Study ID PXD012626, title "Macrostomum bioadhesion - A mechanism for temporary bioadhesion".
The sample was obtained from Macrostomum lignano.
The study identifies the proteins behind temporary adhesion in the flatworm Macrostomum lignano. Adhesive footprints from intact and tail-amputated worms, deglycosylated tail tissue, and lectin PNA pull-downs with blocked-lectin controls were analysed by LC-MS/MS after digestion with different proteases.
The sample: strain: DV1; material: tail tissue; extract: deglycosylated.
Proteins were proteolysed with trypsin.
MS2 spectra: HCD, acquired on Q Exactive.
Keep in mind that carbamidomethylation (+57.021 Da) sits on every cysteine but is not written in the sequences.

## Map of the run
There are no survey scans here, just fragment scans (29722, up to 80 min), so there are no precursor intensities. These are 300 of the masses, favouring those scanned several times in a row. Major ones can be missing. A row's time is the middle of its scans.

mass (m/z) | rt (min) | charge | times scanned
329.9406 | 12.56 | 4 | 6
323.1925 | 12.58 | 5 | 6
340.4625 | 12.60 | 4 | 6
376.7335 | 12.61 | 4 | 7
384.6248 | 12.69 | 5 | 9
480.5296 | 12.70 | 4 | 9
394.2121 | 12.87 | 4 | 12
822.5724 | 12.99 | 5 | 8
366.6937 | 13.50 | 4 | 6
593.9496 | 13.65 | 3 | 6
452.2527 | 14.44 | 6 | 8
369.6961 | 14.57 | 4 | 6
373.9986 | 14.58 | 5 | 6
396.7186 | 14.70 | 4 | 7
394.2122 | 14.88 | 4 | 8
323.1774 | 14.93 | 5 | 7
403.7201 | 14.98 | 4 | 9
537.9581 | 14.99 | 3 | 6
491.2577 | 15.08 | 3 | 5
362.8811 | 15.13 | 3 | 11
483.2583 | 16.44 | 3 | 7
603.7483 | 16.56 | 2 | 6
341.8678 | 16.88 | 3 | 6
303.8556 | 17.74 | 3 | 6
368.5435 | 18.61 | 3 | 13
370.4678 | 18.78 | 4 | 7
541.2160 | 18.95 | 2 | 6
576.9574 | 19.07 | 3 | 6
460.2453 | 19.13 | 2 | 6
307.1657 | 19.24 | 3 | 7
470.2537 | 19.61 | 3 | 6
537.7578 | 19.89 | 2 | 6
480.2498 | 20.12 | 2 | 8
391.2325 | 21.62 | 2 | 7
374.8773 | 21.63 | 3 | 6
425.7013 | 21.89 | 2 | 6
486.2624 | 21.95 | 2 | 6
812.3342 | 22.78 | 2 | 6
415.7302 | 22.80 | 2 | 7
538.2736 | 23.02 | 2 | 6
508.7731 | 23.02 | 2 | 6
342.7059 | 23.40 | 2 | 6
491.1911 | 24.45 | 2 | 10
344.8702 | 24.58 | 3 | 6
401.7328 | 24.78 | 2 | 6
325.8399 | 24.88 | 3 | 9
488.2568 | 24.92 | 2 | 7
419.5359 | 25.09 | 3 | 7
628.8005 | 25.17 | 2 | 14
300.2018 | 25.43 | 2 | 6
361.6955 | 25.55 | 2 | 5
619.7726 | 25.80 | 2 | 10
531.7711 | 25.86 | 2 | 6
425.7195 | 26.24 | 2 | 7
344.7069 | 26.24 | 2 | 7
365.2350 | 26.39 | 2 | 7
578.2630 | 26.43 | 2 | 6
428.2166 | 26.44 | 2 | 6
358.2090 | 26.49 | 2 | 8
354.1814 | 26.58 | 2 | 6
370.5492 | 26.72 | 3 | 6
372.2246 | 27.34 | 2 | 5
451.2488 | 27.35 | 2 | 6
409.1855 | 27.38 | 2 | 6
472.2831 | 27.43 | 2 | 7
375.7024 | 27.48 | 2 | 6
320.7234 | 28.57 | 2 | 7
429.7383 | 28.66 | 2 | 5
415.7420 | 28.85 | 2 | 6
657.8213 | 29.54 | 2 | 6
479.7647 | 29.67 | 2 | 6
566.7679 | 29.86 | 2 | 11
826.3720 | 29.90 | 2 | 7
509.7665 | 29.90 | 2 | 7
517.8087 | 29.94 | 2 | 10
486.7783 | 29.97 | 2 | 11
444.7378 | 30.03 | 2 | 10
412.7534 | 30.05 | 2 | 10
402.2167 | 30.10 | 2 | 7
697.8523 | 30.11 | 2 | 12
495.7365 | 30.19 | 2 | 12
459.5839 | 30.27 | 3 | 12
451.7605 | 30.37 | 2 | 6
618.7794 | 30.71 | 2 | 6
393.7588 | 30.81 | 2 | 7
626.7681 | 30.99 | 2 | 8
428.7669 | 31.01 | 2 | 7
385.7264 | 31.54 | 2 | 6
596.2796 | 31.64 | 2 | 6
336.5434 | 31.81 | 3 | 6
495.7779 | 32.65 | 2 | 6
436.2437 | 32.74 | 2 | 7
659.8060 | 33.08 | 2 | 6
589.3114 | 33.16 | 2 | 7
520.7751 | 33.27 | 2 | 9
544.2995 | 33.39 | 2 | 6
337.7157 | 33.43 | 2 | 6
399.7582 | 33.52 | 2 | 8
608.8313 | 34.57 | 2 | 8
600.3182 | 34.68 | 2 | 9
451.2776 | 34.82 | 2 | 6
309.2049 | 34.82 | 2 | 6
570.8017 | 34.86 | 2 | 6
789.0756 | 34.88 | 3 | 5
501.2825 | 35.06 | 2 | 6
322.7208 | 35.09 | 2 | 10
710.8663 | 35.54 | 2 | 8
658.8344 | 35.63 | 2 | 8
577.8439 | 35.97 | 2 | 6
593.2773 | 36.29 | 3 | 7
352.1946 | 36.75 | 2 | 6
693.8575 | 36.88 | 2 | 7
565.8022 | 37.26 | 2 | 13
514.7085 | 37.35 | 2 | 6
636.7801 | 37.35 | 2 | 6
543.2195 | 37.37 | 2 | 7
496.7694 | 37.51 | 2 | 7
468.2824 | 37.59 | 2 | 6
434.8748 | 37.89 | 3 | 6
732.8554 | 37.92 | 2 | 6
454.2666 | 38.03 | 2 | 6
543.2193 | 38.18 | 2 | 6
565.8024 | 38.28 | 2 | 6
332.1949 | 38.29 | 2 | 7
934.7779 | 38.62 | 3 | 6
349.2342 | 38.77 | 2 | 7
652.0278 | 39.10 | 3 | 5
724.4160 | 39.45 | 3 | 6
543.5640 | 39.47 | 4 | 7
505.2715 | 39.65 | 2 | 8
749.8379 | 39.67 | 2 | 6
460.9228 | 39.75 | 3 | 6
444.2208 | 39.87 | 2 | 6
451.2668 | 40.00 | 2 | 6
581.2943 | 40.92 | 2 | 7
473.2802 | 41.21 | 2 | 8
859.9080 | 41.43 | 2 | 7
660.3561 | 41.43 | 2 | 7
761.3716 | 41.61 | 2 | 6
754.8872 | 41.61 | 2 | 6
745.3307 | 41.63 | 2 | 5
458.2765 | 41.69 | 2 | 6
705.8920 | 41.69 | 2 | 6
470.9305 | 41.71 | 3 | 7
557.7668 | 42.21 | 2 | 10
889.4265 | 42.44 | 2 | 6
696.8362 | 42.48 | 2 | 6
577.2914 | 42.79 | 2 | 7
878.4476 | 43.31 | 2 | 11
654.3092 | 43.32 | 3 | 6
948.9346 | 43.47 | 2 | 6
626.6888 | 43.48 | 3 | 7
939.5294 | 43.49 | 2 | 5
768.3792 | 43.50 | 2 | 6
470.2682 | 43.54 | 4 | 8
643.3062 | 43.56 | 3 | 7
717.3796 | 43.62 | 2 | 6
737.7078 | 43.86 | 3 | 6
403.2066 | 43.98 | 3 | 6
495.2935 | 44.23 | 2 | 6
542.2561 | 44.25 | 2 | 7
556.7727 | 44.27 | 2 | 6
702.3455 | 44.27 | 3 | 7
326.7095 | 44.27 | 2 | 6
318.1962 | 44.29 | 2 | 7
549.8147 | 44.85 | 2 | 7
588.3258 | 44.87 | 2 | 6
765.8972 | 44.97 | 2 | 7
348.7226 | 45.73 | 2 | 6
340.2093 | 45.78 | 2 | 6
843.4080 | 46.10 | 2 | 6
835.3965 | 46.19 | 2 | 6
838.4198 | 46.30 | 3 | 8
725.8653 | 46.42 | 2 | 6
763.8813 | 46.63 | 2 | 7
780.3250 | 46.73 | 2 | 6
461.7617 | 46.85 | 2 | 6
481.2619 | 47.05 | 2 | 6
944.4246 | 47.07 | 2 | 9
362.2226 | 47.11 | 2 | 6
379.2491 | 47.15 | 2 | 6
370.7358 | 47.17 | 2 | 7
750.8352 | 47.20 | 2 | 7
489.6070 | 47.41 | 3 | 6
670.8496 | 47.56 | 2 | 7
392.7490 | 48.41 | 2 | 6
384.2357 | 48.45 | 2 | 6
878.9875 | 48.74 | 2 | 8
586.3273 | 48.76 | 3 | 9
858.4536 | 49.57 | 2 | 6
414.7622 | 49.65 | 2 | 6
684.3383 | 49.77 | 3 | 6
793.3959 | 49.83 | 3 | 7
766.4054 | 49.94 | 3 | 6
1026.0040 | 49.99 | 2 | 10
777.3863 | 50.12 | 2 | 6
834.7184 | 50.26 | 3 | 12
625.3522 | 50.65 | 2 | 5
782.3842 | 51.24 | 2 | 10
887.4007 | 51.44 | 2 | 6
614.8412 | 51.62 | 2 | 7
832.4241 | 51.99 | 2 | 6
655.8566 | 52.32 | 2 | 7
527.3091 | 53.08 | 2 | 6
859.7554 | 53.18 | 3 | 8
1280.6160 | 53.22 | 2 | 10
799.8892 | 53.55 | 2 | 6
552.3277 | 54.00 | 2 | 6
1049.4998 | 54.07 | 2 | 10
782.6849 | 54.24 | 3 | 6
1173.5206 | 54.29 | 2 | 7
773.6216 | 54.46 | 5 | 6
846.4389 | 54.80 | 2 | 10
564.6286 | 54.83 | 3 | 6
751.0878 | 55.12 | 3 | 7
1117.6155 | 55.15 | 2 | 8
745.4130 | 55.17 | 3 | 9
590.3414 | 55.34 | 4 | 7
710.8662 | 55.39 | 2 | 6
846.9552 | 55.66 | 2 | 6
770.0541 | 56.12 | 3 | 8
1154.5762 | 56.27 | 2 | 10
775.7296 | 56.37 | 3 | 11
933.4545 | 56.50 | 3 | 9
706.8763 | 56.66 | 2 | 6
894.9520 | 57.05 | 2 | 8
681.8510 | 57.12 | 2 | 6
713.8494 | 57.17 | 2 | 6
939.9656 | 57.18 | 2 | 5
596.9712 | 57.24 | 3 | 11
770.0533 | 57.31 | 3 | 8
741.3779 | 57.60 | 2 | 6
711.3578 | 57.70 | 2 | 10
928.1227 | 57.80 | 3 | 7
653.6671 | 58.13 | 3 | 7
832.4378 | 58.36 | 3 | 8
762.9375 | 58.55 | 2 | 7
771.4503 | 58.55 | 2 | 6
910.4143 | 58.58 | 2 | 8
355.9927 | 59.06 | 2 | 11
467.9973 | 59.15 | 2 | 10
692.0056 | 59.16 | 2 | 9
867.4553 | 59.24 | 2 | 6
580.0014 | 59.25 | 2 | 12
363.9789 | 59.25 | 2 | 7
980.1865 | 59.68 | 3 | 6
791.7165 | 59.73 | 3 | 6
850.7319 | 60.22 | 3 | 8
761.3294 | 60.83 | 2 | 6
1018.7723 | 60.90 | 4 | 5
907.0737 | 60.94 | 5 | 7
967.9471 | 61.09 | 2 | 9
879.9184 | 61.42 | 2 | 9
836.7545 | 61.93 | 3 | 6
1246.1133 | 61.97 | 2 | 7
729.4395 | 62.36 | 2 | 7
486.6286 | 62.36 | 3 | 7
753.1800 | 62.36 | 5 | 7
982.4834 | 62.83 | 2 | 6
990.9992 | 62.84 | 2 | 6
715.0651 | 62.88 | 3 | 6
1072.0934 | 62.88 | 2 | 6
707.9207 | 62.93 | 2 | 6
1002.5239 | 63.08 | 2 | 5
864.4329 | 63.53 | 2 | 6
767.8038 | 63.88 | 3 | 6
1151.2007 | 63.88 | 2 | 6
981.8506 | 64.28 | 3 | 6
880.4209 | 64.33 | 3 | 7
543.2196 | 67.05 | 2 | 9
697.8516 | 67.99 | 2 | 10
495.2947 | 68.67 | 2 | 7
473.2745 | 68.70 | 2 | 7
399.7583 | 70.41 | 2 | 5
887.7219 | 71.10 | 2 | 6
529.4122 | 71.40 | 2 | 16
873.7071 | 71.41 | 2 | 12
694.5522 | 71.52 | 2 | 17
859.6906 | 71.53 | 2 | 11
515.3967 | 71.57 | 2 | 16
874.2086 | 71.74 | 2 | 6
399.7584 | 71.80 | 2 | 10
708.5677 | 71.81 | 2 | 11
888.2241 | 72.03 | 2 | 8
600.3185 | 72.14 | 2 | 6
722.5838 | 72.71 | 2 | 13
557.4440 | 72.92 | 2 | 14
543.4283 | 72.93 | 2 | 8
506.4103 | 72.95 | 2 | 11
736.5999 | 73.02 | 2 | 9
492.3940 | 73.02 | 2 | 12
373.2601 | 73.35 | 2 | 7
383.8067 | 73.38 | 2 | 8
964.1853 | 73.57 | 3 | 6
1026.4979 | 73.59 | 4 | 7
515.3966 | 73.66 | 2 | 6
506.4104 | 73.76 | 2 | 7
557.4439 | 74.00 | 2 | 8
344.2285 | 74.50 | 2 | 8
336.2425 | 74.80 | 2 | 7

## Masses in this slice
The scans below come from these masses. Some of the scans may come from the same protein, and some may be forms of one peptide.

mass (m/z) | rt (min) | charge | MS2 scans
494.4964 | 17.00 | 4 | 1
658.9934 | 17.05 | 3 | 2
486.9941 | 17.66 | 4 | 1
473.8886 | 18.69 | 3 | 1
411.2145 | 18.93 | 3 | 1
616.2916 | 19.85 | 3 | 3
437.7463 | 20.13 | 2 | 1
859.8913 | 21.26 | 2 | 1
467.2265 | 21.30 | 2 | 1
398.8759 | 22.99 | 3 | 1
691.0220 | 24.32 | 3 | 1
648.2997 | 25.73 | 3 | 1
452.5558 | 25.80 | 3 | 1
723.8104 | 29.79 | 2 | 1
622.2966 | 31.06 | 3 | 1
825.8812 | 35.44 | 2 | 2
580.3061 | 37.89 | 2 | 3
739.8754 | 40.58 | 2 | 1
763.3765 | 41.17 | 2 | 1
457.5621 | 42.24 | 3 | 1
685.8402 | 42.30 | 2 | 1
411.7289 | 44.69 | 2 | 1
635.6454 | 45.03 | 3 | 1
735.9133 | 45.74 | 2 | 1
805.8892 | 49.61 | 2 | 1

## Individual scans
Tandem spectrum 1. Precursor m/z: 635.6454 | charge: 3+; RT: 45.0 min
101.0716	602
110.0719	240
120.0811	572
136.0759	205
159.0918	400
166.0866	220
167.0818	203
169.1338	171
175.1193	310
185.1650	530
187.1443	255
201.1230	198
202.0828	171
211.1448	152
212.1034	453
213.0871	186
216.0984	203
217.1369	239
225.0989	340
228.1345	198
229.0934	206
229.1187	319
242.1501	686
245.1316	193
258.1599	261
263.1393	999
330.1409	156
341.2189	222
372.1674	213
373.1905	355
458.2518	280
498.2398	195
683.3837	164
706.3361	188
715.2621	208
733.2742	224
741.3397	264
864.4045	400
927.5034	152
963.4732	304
Peptide: VIPNPDYFEDKEPWR, probability 0.60
Protein: Calnexin (BOX15_Mlig031555g1, A0A267F7K2), if the peptide is right
Marked peaks: y1 at 175.1193, y3 at 458.2518, y11^2 at 741.3397, a2 at 185.1650, imm. F at 120.0811, imm. Y at 136.0759, imm. W at 159.0918

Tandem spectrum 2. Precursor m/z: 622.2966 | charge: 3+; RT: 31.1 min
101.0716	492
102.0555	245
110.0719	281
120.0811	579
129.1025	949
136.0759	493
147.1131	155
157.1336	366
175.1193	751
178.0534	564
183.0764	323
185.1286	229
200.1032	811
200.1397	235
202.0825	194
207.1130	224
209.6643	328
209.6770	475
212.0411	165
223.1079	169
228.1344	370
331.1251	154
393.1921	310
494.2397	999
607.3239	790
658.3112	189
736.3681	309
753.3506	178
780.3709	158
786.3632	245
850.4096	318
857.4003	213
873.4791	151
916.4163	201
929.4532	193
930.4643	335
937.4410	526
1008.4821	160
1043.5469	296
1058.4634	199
Peptide: AKEEEAQAASNELTSMR, probability 0.99
Protein: FERM domain-containing protein (BOX15_Mlig023185g1, A0A267EGW8)
Marked peaks: y1 at 175.1193, y3 at 393.1921, y4 at 494.2397, y5 at 607.3239, y6 at 736.3681, y7 at 850.4096, y8 at 937.4410, y9 at 1008.4821, b2 at 200.1397, b6 at 658.3112, b7 at 786.3632, b8 at 857.4003, b15^2 at 780.3709, int. SNE at 331.1251, imm. Q at 101.0716, imm. E at 102.0555

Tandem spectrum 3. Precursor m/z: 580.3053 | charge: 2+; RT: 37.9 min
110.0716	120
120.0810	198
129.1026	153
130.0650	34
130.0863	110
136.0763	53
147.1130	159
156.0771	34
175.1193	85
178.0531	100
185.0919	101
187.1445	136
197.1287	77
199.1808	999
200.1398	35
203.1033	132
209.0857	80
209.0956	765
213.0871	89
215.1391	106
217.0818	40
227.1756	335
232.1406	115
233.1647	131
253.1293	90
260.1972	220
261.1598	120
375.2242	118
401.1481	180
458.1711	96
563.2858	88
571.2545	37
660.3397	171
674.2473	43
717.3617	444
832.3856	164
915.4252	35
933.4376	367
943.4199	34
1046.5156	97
Peptide: LLTDGPGMDLK, probability 0.99
Protein: Calnexin (BOX15_Mlig031555g1, A0A267F7K2)
Marked peaks: y1 at 147.1130, y2 at 260.1972, y3 at 375.2242, y5 at 563.2858, y6 at 660.3397, y7 at 717.3617, y8 at 832.3856, y9 at 933.4376, y10 at 1046.5156, b2 at 227.1756, y1-H2O at 129.1026, y1-NH3 at 130.0863, y9-H2O at 915.4252, a2 at 199.1808, int. LT-CO at 187.1445, int. LT-H2O at 197.1287, int. LT at 215.1391, int. TD at 217.0818, int. PGMD at 401.1481

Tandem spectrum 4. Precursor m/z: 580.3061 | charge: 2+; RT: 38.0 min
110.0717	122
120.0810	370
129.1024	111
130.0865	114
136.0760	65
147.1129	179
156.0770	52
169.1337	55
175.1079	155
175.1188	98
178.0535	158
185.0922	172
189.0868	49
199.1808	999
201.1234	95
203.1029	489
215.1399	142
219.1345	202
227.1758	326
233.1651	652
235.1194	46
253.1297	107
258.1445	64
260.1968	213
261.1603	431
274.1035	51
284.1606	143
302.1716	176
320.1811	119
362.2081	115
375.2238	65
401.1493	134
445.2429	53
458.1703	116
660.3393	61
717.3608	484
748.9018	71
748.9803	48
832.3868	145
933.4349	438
Same precursor as scan 3 and at about the same time. The peaks in common include scan 3's b2, y1, y2, y3, y6, y7, y8 and y9.
Peptide: LLTDGPGMDLK, probability 0.99
Protein: Calnexin (BOX15_Mlig031555g1, A0A267F7K2)
Marked peaks: y1 at 147.1129, y2 at 260.1968, y3 at 375.2238, y6 at 660.3393, y7 at 717.3608, y8 at 832.3868, y9 at 933.4349, b2 at 227.1758, y1-H2O at 129.1024, y1-NH3 at 130.0865, a2 at 199.1808, int. TDG at 274.1035, int. PGMD at 401.1493

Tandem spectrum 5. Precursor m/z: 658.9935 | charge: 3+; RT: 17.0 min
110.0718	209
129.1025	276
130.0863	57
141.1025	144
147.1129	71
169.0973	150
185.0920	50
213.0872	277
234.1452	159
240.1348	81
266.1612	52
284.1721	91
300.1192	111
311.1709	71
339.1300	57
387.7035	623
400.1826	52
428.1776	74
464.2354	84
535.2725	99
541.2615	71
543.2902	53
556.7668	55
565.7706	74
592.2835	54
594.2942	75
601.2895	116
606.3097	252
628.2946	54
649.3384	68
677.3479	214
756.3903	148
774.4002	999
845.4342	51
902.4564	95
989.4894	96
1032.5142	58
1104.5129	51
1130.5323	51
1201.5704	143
Peptide: KKTDEATPDSGAPAAATESK, probability 0.99
Protein: Calnexin (BOX15_Mlig031555g1, A0A267F7K2)
Marked peaks: y1 at 147.1129, y2 at 234.1452, y4 at 464.2354, y5 at 535.2725, y6 at 606.3097, y7 at 677.3479, y9 at 845.4342, y10 at 902.4564, y11 at 989.4894, y12 at 1104.5129, b2^2 at 129.1025, b7 at 774.4002, b7^2 at 387.7035, b11 at 1130.5323, b11^2 at 565.7706, b12 at 1201.5704, b12^2 at 601.2895, y1-NH3 at 130.0863, b7-H2O at 756.3903, b11-H2O^2 at 556.7668, b12-H2O^2 at 592.2835, int. AP-CO at 141.1025, int. AP at 169.0973, int. PD-CO at 185.0920, int. PD at 213.0872, int. APA at 240.1348, int. PDS at 300.1192, int. APAA at 311.1709, int. PDSGA at 428.1776, int. PAAATE at 541.2615

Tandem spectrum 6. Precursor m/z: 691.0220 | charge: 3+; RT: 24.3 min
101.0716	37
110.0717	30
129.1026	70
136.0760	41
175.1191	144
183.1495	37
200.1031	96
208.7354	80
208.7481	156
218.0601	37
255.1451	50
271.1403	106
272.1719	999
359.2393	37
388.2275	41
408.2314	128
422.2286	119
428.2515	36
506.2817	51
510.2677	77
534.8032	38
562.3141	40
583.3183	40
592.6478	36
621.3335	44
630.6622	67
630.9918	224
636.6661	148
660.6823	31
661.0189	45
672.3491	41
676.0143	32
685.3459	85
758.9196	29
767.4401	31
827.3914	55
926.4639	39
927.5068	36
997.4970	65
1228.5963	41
Peptide: no reliable match

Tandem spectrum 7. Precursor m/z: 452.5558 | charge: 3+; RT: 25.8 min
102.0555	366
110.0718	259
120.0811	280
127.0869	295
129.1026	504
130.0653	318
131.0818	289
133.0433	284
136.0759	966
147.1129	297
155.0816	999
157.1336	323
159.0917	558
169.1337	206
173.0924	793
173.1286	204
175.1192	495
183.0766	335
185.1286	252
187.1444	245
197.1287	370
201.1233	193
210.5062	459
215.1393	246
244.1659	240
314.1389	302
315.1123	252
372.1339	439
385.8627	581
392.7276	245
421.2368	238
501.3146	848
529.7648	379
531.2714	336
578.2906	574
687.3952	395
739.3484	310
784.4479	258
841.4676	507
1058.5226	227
Peptide: EAPGCGPWTRPK, probability 0.99
Protein: Calnexin (BOX15_Mlig031555g1, A0A267F7K2)
Marked peaks: y1 at 147.1129, y2 at 244.1659, y4 at 501.3146, y5 at 687.3952, y6 at 784.4479, y6^2 at 392.7276, y7 at 841.4676, y7^2 at 421.2368, y9 at 1058.5226, y9^2 at 529.7648, y10^2 at 578.2906, y10^3 at 385.8627, y1-H2O at 129.1026, b2-H2O at 183.0766, a1 at 102.0555, a2 at 173.0924, int. PGC at 315.1123, int. PGCG at 372.1339, imm. C(cam) at 133.0433, imm. W at 159.0917

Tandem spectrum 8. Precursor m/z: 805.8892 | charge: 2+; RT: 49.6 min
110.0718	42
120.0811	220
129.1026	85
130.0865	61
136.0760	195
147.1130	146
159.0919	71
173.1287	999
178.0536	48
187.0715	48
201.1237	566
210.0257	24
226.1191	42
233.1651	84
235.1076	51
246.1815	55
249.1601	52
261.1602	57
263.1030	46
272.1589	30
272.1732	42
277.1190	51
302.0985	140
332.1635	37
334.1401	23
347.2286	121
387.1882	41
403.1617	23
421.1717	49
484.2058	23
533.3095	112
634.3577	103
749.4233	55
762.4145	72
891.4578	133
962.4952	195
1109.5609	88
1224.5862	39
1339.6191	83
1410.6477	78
Peptide: SLADDFAEQTWTVK, probability 0.99
Protein: Calnexin (BOX15_Mlig031555g1, A0A267F7K2)
Marked peaks: y1 at 147.1130, y2 at 246.1815, y3 at 347.2286, y4 at 533.3095, y5 at 634.3577, y6 at 762.4145, y7 at 891.4578, y8 at 962.4952, y9 at 1109.5609, y10 at 1224.5862, y11 at 1339.6191, y12 at 1410.6477, b2 at 201.1237, b3 at 272.1589, b4 at 387.1882, y1-H2O at 129.1026, y1-NH3 at 130.0865, b5-H2O at 484.2058, a2 at 173.1287, int. AD at 187.0715, int. DF-CO at 235.1076, int. DF at 263.1030, int. ADD at 302.0985, int. DFA at 334.1401, imm. F at 120.0811, imm. W at 159.0919

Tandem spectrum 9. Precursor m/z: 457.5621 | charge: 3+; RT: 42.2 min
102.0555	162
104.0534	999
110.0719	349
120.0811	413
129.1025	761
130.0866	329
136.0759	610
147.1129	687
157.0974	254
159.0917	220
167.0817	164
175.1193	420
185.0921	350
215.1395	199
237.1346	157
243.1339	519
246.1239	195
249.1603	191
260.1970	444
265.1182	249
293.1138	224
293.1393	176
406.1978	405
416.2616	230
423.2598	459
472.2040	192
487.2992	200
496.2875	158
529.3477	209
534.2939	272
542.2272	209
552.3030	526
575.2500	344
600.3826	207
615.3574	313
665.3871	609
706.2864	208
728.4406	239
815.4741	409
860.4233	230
Peptide: MKEDAMLEYLK, probability 0.99
Protein: FERM domain-containing protein (BOX15_Mlig023185g1, A0A267EGW8)
Marked peaks: y1 at 147.1129, y2 at 260.1970, y3 at 423.2598, y4 at 552.3030, y5 at 665.3871, b5 at 575.2500, b6 at 706.2864, y1-H2O at 129.1025, y1-NH3 at 130.0866, y4-H2O at 534.2939, int. LE-CO at 215.1395, int. LE at 243.1339, int. EY-CO at 265.1182, int. EY at 293.1138, int. LEY at 406.1978, imm. E at 102.0555, imm. M at 104.0534, imm. Y at 136.0759

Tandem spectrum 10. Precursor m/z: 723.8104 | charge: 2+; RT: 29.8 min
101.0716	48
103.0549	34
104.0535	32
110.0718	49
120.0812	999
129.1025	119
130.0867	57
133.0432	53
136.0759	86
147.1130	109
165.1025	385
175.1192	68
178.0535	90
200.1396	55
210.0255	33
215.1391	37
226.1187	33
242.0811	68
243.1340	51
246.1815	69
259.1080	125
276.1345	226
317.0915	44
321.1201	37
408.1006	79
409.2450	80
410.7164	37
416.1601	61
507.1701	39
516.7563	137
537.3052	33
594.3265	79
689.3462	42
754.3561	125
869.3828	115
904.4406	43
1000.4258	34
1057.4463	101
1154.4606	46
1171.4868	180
Peptide: FQNGMDCGGAYVK, probability 0.99
Protein: Calnexin (BOX15_Mlig031555g1, A0A267F7K2)
Marked peaks: y1 at 147.1130, y2 at 246.1815, y3 at 409.2450, y5 at 537.3052, y6 at 594.3265, y7 at 754.3561, y8 at 869.3828, y9 at 1000.4258, y10 at 1057.4463, y11 at 1171.4868, b2 at 276.1345, y1-H2O at 129.1025, y1-NH3 at 130.0867, y11-NH3 at 1154.4606, b2-NH3 at 259.1080, imm. Q at 101.0716, imm. M at 104.0535, imm. F at 120.0812, imm. C(cam) at 133.0432, imm. Y at 136.0759

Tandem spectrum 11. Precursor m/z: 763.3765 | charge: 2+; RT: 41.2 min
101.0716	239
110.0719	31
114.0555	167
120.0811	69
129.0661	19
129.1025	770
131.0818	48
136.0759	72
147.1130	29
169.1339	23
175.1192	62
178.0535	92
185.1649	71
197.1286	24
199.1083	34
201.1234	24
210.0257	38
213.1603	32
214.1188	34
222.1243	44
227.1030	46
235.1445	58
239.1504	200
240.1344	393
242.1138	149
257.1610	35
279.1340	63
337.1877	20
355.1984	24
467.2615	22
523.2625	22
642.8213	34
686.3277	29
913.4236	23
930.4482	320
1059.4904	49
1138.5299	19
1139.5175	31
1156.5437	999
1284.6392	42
Peptide: no reliable match

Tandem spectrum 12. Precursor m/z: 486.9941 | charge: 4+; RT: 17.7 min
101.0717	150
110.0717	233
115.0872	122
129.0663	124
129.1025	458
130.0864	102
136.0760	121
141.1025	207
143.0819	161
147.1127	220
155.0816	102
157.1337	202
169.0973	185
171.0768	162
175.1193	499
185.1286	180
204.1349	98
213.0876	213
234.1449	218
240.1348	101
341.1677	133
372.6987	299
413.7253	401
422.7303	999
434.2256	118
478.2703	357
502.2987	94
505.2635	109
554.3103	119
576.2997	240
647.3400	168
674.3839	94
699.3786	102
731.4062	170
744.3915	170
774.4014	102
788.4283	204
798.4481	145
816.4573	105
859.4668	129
Peptide: KKTDEATPDSGAPAAAAESK, probability 0.90
Protein: a variant or close relative of Calnexin (BOX15_Mlig031555g1, A0A267F7K2)
Marked peaks: y1 at 147.1127, y2 at 234.1449, y4 at 434.2256, y5 at 505.2635, y6 at 576.2997, y7 at 647.3400, y8 at 744.3915, y8^2 at 372.6987, b2^2 at 129.1025, b7 at 774.4014, y1-NH3 at 130.0864, int. APA at 240.1348

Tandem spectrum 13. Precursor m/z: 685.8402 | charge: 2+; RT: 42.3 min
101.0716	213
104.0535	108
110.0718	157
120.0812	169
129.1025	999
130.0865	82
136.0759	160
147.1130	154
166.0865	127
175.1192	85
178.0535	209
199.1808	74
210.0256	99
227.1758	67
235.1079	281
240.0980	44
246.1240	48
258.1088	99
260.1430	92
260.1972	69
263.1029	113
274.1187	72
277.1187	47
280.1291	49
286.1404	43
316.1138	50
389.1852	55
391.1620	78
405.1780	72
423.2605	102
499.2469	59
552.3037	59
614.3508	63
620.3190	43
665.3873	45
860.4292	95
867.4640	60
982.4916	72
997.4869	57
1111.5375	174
Same neutral mass as scan 9, at another charge and at about the same time. Recurring here: scan 9's y1, y2, y3, y4 and y5.
Peptide: MKEDAMLEYLK, probability 0.99
Protein: FERM domain-containing protein (BOX15_Mlig023185g1, A0A267EGW8)
Marked peaks: y1 at 147.1130, y2 at 260.1972, y3 at 423.2605, y4 at 552.3037, y5 at 665.3873, y7 at 867.4640, y8 at 982.4916, y9 at 1111.5375, y10^2 at 620.3190, b2 at 260.1430, b3 at 389.1852, y1-H2O at 129.1025, y1-NH3 at 130.0865, int. EDA at 316.1138, imm. M at 104.0535, imm. Y at 136.0759

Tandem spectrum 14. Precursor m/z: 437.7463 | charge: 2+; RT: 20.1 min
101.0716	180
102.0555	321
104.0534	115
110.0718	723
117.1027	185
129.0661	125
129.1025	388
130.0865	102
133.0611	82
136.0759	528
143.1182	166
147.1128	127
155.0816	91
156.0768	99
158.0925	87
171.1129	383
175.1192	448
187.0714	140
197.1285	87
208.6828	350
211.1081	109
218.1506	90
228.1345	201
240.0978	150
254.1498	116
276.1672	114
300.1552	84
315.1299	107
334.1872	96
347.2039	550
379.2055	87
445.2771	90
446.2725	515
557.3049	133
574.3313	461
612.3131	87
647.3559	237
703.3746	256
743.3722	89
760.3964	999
Peptide: LGEQVATR via the M+1 peak, probability 0.90
Marked peaks: y1 at 175.1192, y2 at 276.1672, y3 at 347.2039, y4 at 446.2725, y5 at 574.3313, y6 at 703.3746, y7 at 760.3964, b2 at 171.1129, b3 at 300.1552, y1-NH3 at 158.0925, y5-NH3 at 557.3049, y7-NH3 at 743.3722, a2 at 143.1182, int. GE at 187.0714, int. QV at 228.1345, int. GEQ at 315.1299, imm. Q at 101.0716, imm. E at 102.0555

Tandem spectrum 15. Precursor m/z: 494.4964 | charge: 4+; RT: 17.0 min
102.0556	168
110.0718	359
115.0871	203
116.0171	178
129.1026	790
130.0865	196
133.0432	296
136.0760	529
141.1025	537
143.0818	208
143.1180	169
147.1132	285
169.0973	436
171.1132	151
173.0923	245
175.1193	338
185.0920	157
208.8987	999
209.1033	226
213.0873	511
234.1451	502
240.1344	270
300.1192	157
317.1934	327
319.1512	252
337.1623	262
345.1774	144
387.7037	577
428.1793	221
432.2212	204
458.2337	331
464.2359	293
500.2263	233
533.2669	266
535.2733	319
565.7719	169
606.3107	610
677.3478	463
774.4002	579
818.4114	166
The same neutral mass as scan 5, at another charge and at about the same time. The peaks in common include that scan's b7^2, b11^2, y1, y2, y4, y5, y6 and y7.
Peptide: KKTDEATPDSGAPAAATESK, probability 0.90
Protein: Calnexin (BOX15_Mlig031555g1, A0A267F7K2)
Marked peaks: y1 at 147.1132, y2 at 234.1451, y4 at 464.2359, y5 at 535.2733, y6 at 606.3107, y7 at 677.3478, b2^2 at 129.1026, b7 at 774.4002, b7^2 at 387.7037, b11^2 at 565.7719, y1-NH3 at 130.0865, y3-H2O at 345.1774, y3-H2O^2 at 173.0923, b3-NH3^2 at 171.1132, int. APA at 240.1344, int. PDS at 300.1192, int. PDSGA at 428.1793, imm. E at 102.0556

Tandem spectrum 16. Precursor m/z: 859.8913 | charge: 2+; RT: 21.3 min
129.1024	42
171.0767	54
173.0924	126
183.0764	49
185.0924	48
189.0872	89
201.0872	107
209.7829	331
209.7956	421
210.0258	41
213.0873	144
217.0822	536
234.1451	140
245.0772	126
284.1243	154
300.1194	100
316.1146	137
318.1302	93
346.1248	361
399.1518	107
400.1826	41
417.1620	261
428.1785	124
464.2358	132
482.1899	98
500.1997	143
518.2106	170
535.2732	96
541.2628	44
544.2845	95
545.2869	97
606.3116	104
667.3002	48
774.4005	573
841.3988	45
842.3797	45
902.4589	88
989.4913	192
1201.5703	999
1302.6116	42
Against scan 15, this peptide measures about 256.19 Da lighter. Recurring here: that scan's y2, y4, y5 and y6. Shifted by that mass: scan 15's b7 to 518.2106 (b5 here).
Peptide: TDEATPDSGAPAAATESK, probability 0.99
Protein: Calnexin (BOX15_Mlig031555g1, A0A267F7K2)
Marked peaks: y2 at 234.1451, y4 at 464.2358, y5 at 535.2732, y6 at 606.3116, y8 at 774.4005, y10 at 902.4589, y11 at 989.4913, y13 at 1201.5703, y14 at 1302.6116, b2 at 217.0822, b3 at 346.1248, b4 at 417.1620, b5 at 518.2106, y1-H2O at 129.1024, b4-H2O at 399.1518, b5-H2O at 500.1997, a2 at 189.0872, a3 at 318.1302, int. AT at 173.0924, int. EA-H2O at 183.0764, int. PD-CO at 185.0924, int. EA at 201.0872, int. PD at 213.0873, int. DE at 245.0772, int. PDS at 300.1194, int. DEA at 316.1146, int. PDSGA at 428.1785, int. PAAATE at 541.2628

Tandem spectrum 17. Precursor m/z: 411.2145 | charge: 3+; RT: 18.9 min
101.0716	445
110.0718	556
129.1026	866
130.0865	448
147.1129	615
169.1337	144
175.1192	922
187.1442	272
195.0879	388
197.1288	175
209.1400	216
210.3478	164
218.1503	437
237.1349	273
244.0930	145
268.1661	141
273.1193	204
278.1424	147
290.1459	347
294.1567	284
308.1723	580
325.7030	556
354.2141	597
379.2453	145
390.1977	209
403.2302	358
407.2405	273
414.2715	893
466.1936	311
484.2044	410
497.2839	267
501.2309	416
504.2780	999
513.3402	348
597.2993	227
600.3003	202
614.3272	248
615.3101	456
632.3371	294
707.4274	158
Peptide: KEDQVQTIDR, probability 0.99
Protein: FERM domain-containing protein (BOX15_Mlig023185g1, A0A267EGW8)
Marked peaks: y1 at 175.1192, y2 at 290.1459, y3 at 403.2302, y4 at 504.2780, y5 at 632.3371, b4 at 501.2309, b5 at 600.3003, y2-NH3 at 273.1193, y5-H2O at 614.3272, y5-NH3 at 615.3101, b4-NH3 at 484.2044, imm. Q at 101.0716

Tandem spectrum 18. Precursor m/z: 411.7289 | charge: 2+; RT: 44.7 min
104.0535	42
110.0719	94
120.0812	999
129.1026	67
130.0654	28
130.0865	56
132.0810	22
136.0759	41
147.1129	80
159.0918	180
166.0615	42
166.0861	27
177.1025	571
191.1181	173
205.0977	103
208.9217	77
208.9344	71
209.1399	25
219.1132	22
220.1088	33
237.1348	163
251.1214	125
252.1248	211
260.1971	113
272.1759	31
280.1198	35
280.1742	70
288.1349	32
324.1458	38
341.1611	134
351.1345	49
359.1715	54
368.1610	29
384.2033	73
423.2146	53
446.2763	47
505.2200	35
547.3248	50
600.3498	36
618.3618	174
Peptide: GFATWLK, probability 0.95
Protein: FERM domain-containing protein (BOX15_Mlig023185g1, A0A267EGW8)
Marked peaks: y1 at 147.1129, y2 at 260.1971, y3 at 446.2763, y4 at 547.3248, y5 at 618.3618, b2 at 205.0977, y1-H2O at 129.1026, y1-NH3 at 130.0865, y5-H2O at 600.3498, b4-H2O at 359.1715, a2 at 177.1025, int. FA-CO at 191.1181, int. FA at 219.1132, int. TW at 288.1349, imm. F at 120.0812, imm. W at 159.0918

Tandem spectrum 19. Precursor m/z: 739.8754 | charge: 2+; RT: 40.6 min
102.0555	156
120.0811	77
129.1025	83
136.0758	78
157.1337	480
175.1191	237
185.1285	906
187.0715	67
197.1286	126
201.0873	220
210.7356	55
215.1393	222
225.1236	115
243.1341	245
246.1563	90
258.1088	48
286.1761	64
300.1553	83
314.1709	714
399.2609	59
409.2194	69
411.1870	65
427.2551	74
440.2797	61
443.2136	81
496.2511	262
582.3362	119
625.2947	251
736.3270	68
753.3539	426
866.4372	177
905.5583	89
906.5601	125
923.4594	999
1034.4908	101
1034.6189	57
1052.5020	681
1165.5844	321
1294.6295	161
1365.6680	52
Peptide: LAELEGLQESYAR, probability 0.90
Protein: FERM domain-containing protein (BOX15_Mlig023185g1, A0A267EGW8)
Marked peaks: y1 at 175.1191, y2 at 246.1563, y3 at 409.2194, y4 at 496.2511, y5 at 625.2947, y6 at 753.3539, y7 at 866.4372, y8 at 923.4594, y9 at 1052.5020, y10 at 1165.5844, y11 at 1294.6295, y12 at 1365.6680, b2 at 185.1285, b3 at 314.1709, b4 at 427.2551, y6-NH3 at 736.3270, y9-H2O at 1034.4908, a2 at 157.1337, a3 at 286.1761, a4 at 399.2609, int. EG at 187.0715, int. AE at 201.0873, int. EL-CO at 215.1393, int. EL-H2O at 225.1236, int. EL at 243.1341, int. QE at 258.1088, int. LEG at 300.1553, int. AELE at 443.2136, imm. E at 102.0555, imm. Y at 136.0758

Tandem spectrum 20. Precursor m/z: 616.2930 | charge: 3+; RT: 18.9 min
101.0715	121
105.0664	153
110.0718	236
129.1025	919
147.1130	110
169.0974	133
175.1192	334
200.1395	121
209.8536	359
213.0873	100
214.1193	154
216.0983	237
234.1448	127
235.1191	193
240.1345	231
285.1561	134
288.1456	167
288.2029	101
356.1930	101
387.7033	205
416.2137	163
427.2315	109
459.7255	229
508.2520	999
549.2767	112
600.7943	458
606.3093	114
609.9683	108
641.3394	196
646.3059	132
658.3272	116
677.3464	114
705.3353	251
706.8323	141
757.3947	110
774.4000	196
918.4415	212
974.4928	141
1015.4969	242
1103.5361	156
Compared with scan 16, the neutral mass is about 128.09 Da heavier. Shared peaks include that scan's y2, y6 and y8. Shifted by that mass: that scan's b5 to 646.3059 (b6 here).
Peptide: KTDEATPDSGAPAAATESK, probability 0.90
Protein: Calnexin (BOX15_Mlig031555g1, A0A267F7K2)
Marked peaks: y1 at 147.1130, y2 at 234.1448, y6 at 606.3093, y7 at 677.3464, y8 at 774.4000, y8^2 at 387.7033, b6 at 646.3059, y1-H2O at 129.1025

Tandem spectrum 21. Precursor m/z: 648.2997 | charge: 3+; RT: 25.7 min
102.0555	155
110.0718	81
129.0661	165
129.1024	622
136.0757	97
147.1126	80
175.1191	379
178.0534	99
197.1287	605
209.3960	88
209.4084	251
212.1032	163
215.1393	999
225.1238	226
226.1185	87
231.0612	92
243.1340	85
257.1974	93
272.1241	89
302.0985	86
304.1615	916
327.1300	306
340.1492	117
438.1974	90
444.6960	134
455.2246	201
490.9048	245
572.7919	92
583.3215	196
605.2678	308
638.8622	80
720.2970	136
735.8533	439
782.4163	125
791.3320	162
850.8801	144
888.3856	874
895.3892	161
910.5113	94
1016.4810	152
Peptide: EIDDPNDKKPADWDER, probability 0.99
Protein: Calnexin (BOX15_Mlig031555g1, A0A267F7K2)
Marked peaks: y1 at 175.1191, y2 at 304.1615, y4 at 605.2678, y5 at 720.2970, y6 at 791.3320, y7 at 888.3856, y7^2 at 444.6960, y8 at 1016.4810, y9^2 at 572.7919, y12^2 at 735.8533, y14^2 at 850.8801, b2 at 243.1340, b2-H2O at 225.1238, b3-H2O at 340.1492, a1 at 102.0555, a2 at 215.1393, int. PN at 212.1032, int. DD at 231.0612, int. KK at 257.1974, int. DPN at 327.1300, int. PNDK at 455.2246, int. PNDKK at 583.3215

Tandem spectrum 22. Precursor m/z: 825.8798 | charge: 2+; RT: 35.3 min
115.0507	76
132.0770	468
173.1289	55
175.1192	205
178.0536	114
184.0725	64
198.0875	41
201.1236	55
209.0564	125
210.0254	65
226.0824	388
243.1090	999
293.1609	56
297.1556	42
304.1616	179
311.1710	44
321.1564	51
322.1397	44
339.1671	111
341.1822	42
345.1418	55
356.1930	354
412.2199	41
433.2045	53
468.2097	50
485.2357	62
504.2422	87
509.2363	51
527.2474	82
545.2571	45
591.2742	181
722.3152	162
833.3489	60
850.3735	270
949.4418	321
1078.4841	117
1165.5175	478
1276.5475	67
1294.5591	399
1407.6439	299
Peptide: NQLESEVQMSAEER via the M+1 peak, probability 0.99
Protein: FERM domain-containing protein (BOX15_Mlig023185g1, A0A267EGW8)
Marked peaks: y1 at 175.1192, y2 at 304.1616, y3 at 433.2045, y4 at 504.2422, y5 at 591.2742, y6 at 722.3152, y7 at 850.3735, y8 at 949.4418, y9 at 1078.4841, y10 at 1165.5175, y11 at 1294.5591, y12 at 1407.6439, b2 at 243.1090, b3 at 356.1930, b4 at 485.2357, y7-NH3 at 833.3489, y11-H2O at 1276.5475, b2-NH3 at 226.0824, b3-NH3 at 339.1671, b4-NH3 at 468.2097

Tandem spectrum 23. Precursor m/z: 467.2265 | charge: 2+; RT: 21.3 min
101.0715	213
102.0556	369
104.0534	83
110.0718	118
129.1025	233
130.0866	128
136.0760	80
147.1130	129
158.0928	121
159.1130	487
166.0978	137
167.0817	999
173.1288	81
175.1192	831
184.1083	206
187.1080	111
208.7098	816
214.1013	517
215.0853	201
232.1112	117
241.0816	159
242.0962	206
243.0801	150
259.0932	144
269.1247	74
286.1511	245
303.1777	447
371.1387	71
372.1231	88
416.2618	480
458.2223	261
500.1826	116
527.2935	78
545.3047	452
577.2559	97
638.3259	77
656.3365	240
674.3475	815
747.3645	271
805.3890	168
Peptide: QMEEIQR, probability 0.99
Protein: FERM domain-containing protein (BOX15_Mlig023185g1, A0A267EGW8)
Marked peaks: y1 at 175.1192, y2 at 303.1777, y3 at 416.2618, y4 at 545.3047, y5 at 674.3475, y6 at 805.3890, y1-NH3 at 158.0928, y2-NH3 at 286.1511, y4-H2O at 527.2935, y5-H2O at 656.3365, b2-H2O at 242.0962, b2-NH3 at 243.0801, b3-H2O at 371.1387, b3-NH3 at 372.1231, b4-H2O at 500.1826, a1 at 101.0715, a2 at 232.1112, precursor-H2O^2 at 458.2223, int. EE-H2O at 241.0816, int. EE at 259.0932, imm. E at 102.0556, imm. M at 104.0534

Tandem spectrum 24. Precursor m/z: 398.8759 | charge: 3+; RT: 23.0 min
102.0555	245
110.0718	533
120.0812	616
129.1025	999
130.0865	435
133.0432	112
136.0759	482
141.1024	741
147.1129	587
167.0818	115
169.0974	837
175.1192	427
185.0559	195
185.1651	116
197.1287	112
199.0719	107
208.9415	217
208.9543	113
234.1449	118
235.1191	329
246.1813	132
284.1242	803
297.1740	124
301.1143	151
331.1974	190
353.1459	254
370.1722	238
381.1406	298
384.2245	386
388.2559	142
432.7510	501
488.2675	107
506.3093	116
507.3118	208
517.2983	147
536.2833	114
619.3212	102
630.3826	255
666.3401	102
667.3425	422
Peptide: NSEPHIEAAVK, probability 0.99
Protein: Thioredoxin domain-containing protein 17 (BOX15_Mlig017778g2, A0A267DDB6)
Marked peaks: y1 at 147.1129, y2 at 246.1813, y4 at 388.2559, y5 at 517.2983, y6 at 630.3826, y7^2 at 384.2245, y8^2 at 432.7510, y1-H2O at 129.1025, y1-NH3 at 130.0865, y9-H2O^2 at 488.2675, b2-NH3 at 185.0559, int. PHIEAA at 619.3212, imm. E at 102.0555, imm. H at 110.0718

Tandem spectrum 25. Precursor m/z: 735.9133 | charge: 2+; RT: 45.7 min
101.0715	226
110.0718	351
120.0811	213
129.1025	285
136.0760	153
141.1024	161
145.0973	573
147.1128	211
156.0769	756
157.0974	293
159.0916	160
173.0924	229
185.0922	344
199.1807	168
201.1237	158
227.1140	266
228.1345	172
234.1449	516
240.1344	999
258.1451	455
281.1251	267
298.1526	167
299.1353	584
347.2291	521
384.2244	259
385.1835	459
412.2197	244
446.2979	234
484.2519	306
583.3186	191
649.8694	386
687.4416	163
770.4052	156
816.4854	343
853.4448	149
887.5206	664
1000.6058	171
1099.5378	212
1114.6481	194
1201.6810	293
Peptide: TAPSNLAEQLVLSK, probability 0.99
Protein: Calnexin (BOX15_Mlig031555g1, A0A267F7K2)
Marked peaks: y1 at 147.1128, y2 at 234.1449, y3 at 347.2291, y4 at 446.2979, y6 at 687.4416, y7 at 816.4854, y8 at 887.5206, y9 at 1000.6058, y10 at 1114.6481, y11 at 1201.6810, y12^2 at 649.8694, b2 at 173.0924, y1-H2O at 129.1025, a2 at 145.0973, int. PSN-H2O at 281.1251, int. PSN at 299.1353, int. PSNL at 412.2197, imm. Q at 101.0715

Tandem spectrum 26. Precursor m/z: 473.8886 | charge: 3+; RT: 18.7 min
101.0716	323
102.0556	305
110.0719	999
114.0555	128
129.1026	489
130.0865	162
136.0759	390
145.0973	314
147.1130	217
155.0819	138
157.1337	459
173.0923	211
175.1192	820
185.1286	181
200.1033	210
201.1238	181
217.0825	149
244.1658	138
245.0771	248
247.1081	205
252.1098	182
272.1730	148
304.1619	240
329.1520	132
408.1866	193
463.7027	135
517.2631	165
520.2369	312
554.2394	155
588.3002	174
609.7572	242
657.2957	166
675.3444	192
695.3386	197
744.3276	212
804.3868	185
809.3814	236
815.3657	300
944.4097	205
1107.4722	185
Peptide: LAQYEASHSEER, probability 0.99
Protein: GOLGA2L5 domain-containing protein (A0A1I8G227)
Marked peaks: y1 at 175.1192, y2 at 304.1619, y4 at 520.2369, y5 at 657.2957, y5^2 at 329.1520, y6 at 744.3276, y7 at 815.3657, y7^2 at 408.1866, y8 at 944.4097, y9 at 1107.4722, y9^2 at 554.2394, b2 at 185.1286, y4-NH3^2 at 252.1098, y8-H2O^2 at 463.7027, y10-NH3^2 at 609.7572, a2 at 157.1337, int. AQ at 200.1033, int. SE at 217.0825, imm. Q at 101.0716, imm. E at 102.0556, imm. H at 110.0719, imm. Y at 136.0759

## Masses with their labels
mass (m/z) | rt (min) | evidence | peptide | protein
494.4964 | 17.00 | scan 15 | KKTDEATPDSGAPAAATESK | Calnexin (A0A267F7K2)
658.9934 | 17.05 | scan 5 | KKTDEATPDSGAPAAATESK | Calnexin (A0A267F7K2)
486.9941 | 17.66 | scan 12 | KKTDEATPDSGAPAAAAESK | a variant or close relative of Calnexin (A0A267F7K2)
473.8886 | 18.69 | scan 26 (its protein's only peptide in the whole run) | LAQYEASHSEER | GOLGA2L5 domain-containing protein (A0A1I8G227) (rests on one peptide)
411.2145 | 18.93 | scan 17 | KEDQVQTIDR | FERM domain-containing protein (A0A267EGW8)
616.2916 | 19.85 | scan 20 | KTDEATPDSGAPAAATESK | Calnexin (A0A267F7K2)
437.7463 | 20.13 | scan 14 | LGEQVATR via the M+1 peak | -
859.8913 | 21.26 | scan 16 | TDEATPDSGAPAAATESK | Calnexin (A0A267F7K2)
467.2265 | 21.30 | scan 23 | QMEEIQR | FERM domain-containing protein (A0A267EGW8)
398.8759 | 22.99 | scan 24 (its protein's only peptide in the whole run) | NSEPHIEAAVK | Thioredoxin domain-containing protein 17 (A0A267DDB6) (rests on one peptide)
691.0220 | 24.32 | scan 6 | unassigned | -
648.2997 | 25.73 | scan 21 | EIDDPNDKKPADWDER | Calnexin (A0A267F7K2)
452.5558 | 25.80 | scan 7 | EAPGCGPWTRPK | Calnexin (A0A267F7K2)
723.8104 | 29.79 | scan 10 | FQNGMDCGGAYVK | Calnexin (A0A267F7K2)
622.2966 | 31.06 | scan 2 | AKEEEAQAASNELTSMR | FERM domain-containing protein (A0A267EGW8)
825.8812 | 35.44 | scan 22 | NQLESEVQMSAEER via the M+1 peak | FERM domain-containing protein (A0A267EGW8)
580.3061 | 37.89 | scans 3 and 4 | LLTDGPGMDLK | Calnexin (A0A267F7K2)
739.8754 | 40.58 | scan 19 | LAELEGLQESYAR | FERM domain-containing protein (A0A267EGW8)
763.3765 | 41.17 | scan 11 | unassigned | -
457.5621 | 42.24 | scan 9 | MKEDAMLEYLK | FERM domain-containing protein (A0A267EGW8)
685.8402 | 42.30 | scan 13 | MKEDAMLEYLK | FERM domain-containing protein (A0A267EGW8)
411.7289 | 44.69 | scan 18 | GFATWLK | FERM domain-containing protein (A0A267EGW8)
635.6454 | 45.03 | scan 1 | VIPNPDYFEDKEPWR (uncertain) | Calnexin (A0A267F7K2), if the peptide is right
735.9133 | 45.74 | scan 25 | TAPSNLAEQLVLSK | Calnexin (A0A267F7K2)
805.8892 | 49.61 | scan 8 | SLADDFAEQTWTVK | Calnexin (A0A267F7K2)

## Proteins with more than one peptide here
- Scans 2, 9, 13, 17, 18, 19, 22 and 23: 7 peptides of FERM domain-containing protein (BOX15_Mlig023185g1, A0A267EGW8). These scans cover residues 54-60, 185-195, 346-358, 373-379, 396-409, 425-441 and 528-537 of its 571 residues.
- Scans 3, 4, 5, 7, 8, 10, 12, 15, 16, 20, 21 and 25: 10 peptides of Calnexin (BOX15_Mlig031555g1, A0A267F7K2) or of its close relatives. Scan 1 may belong here too.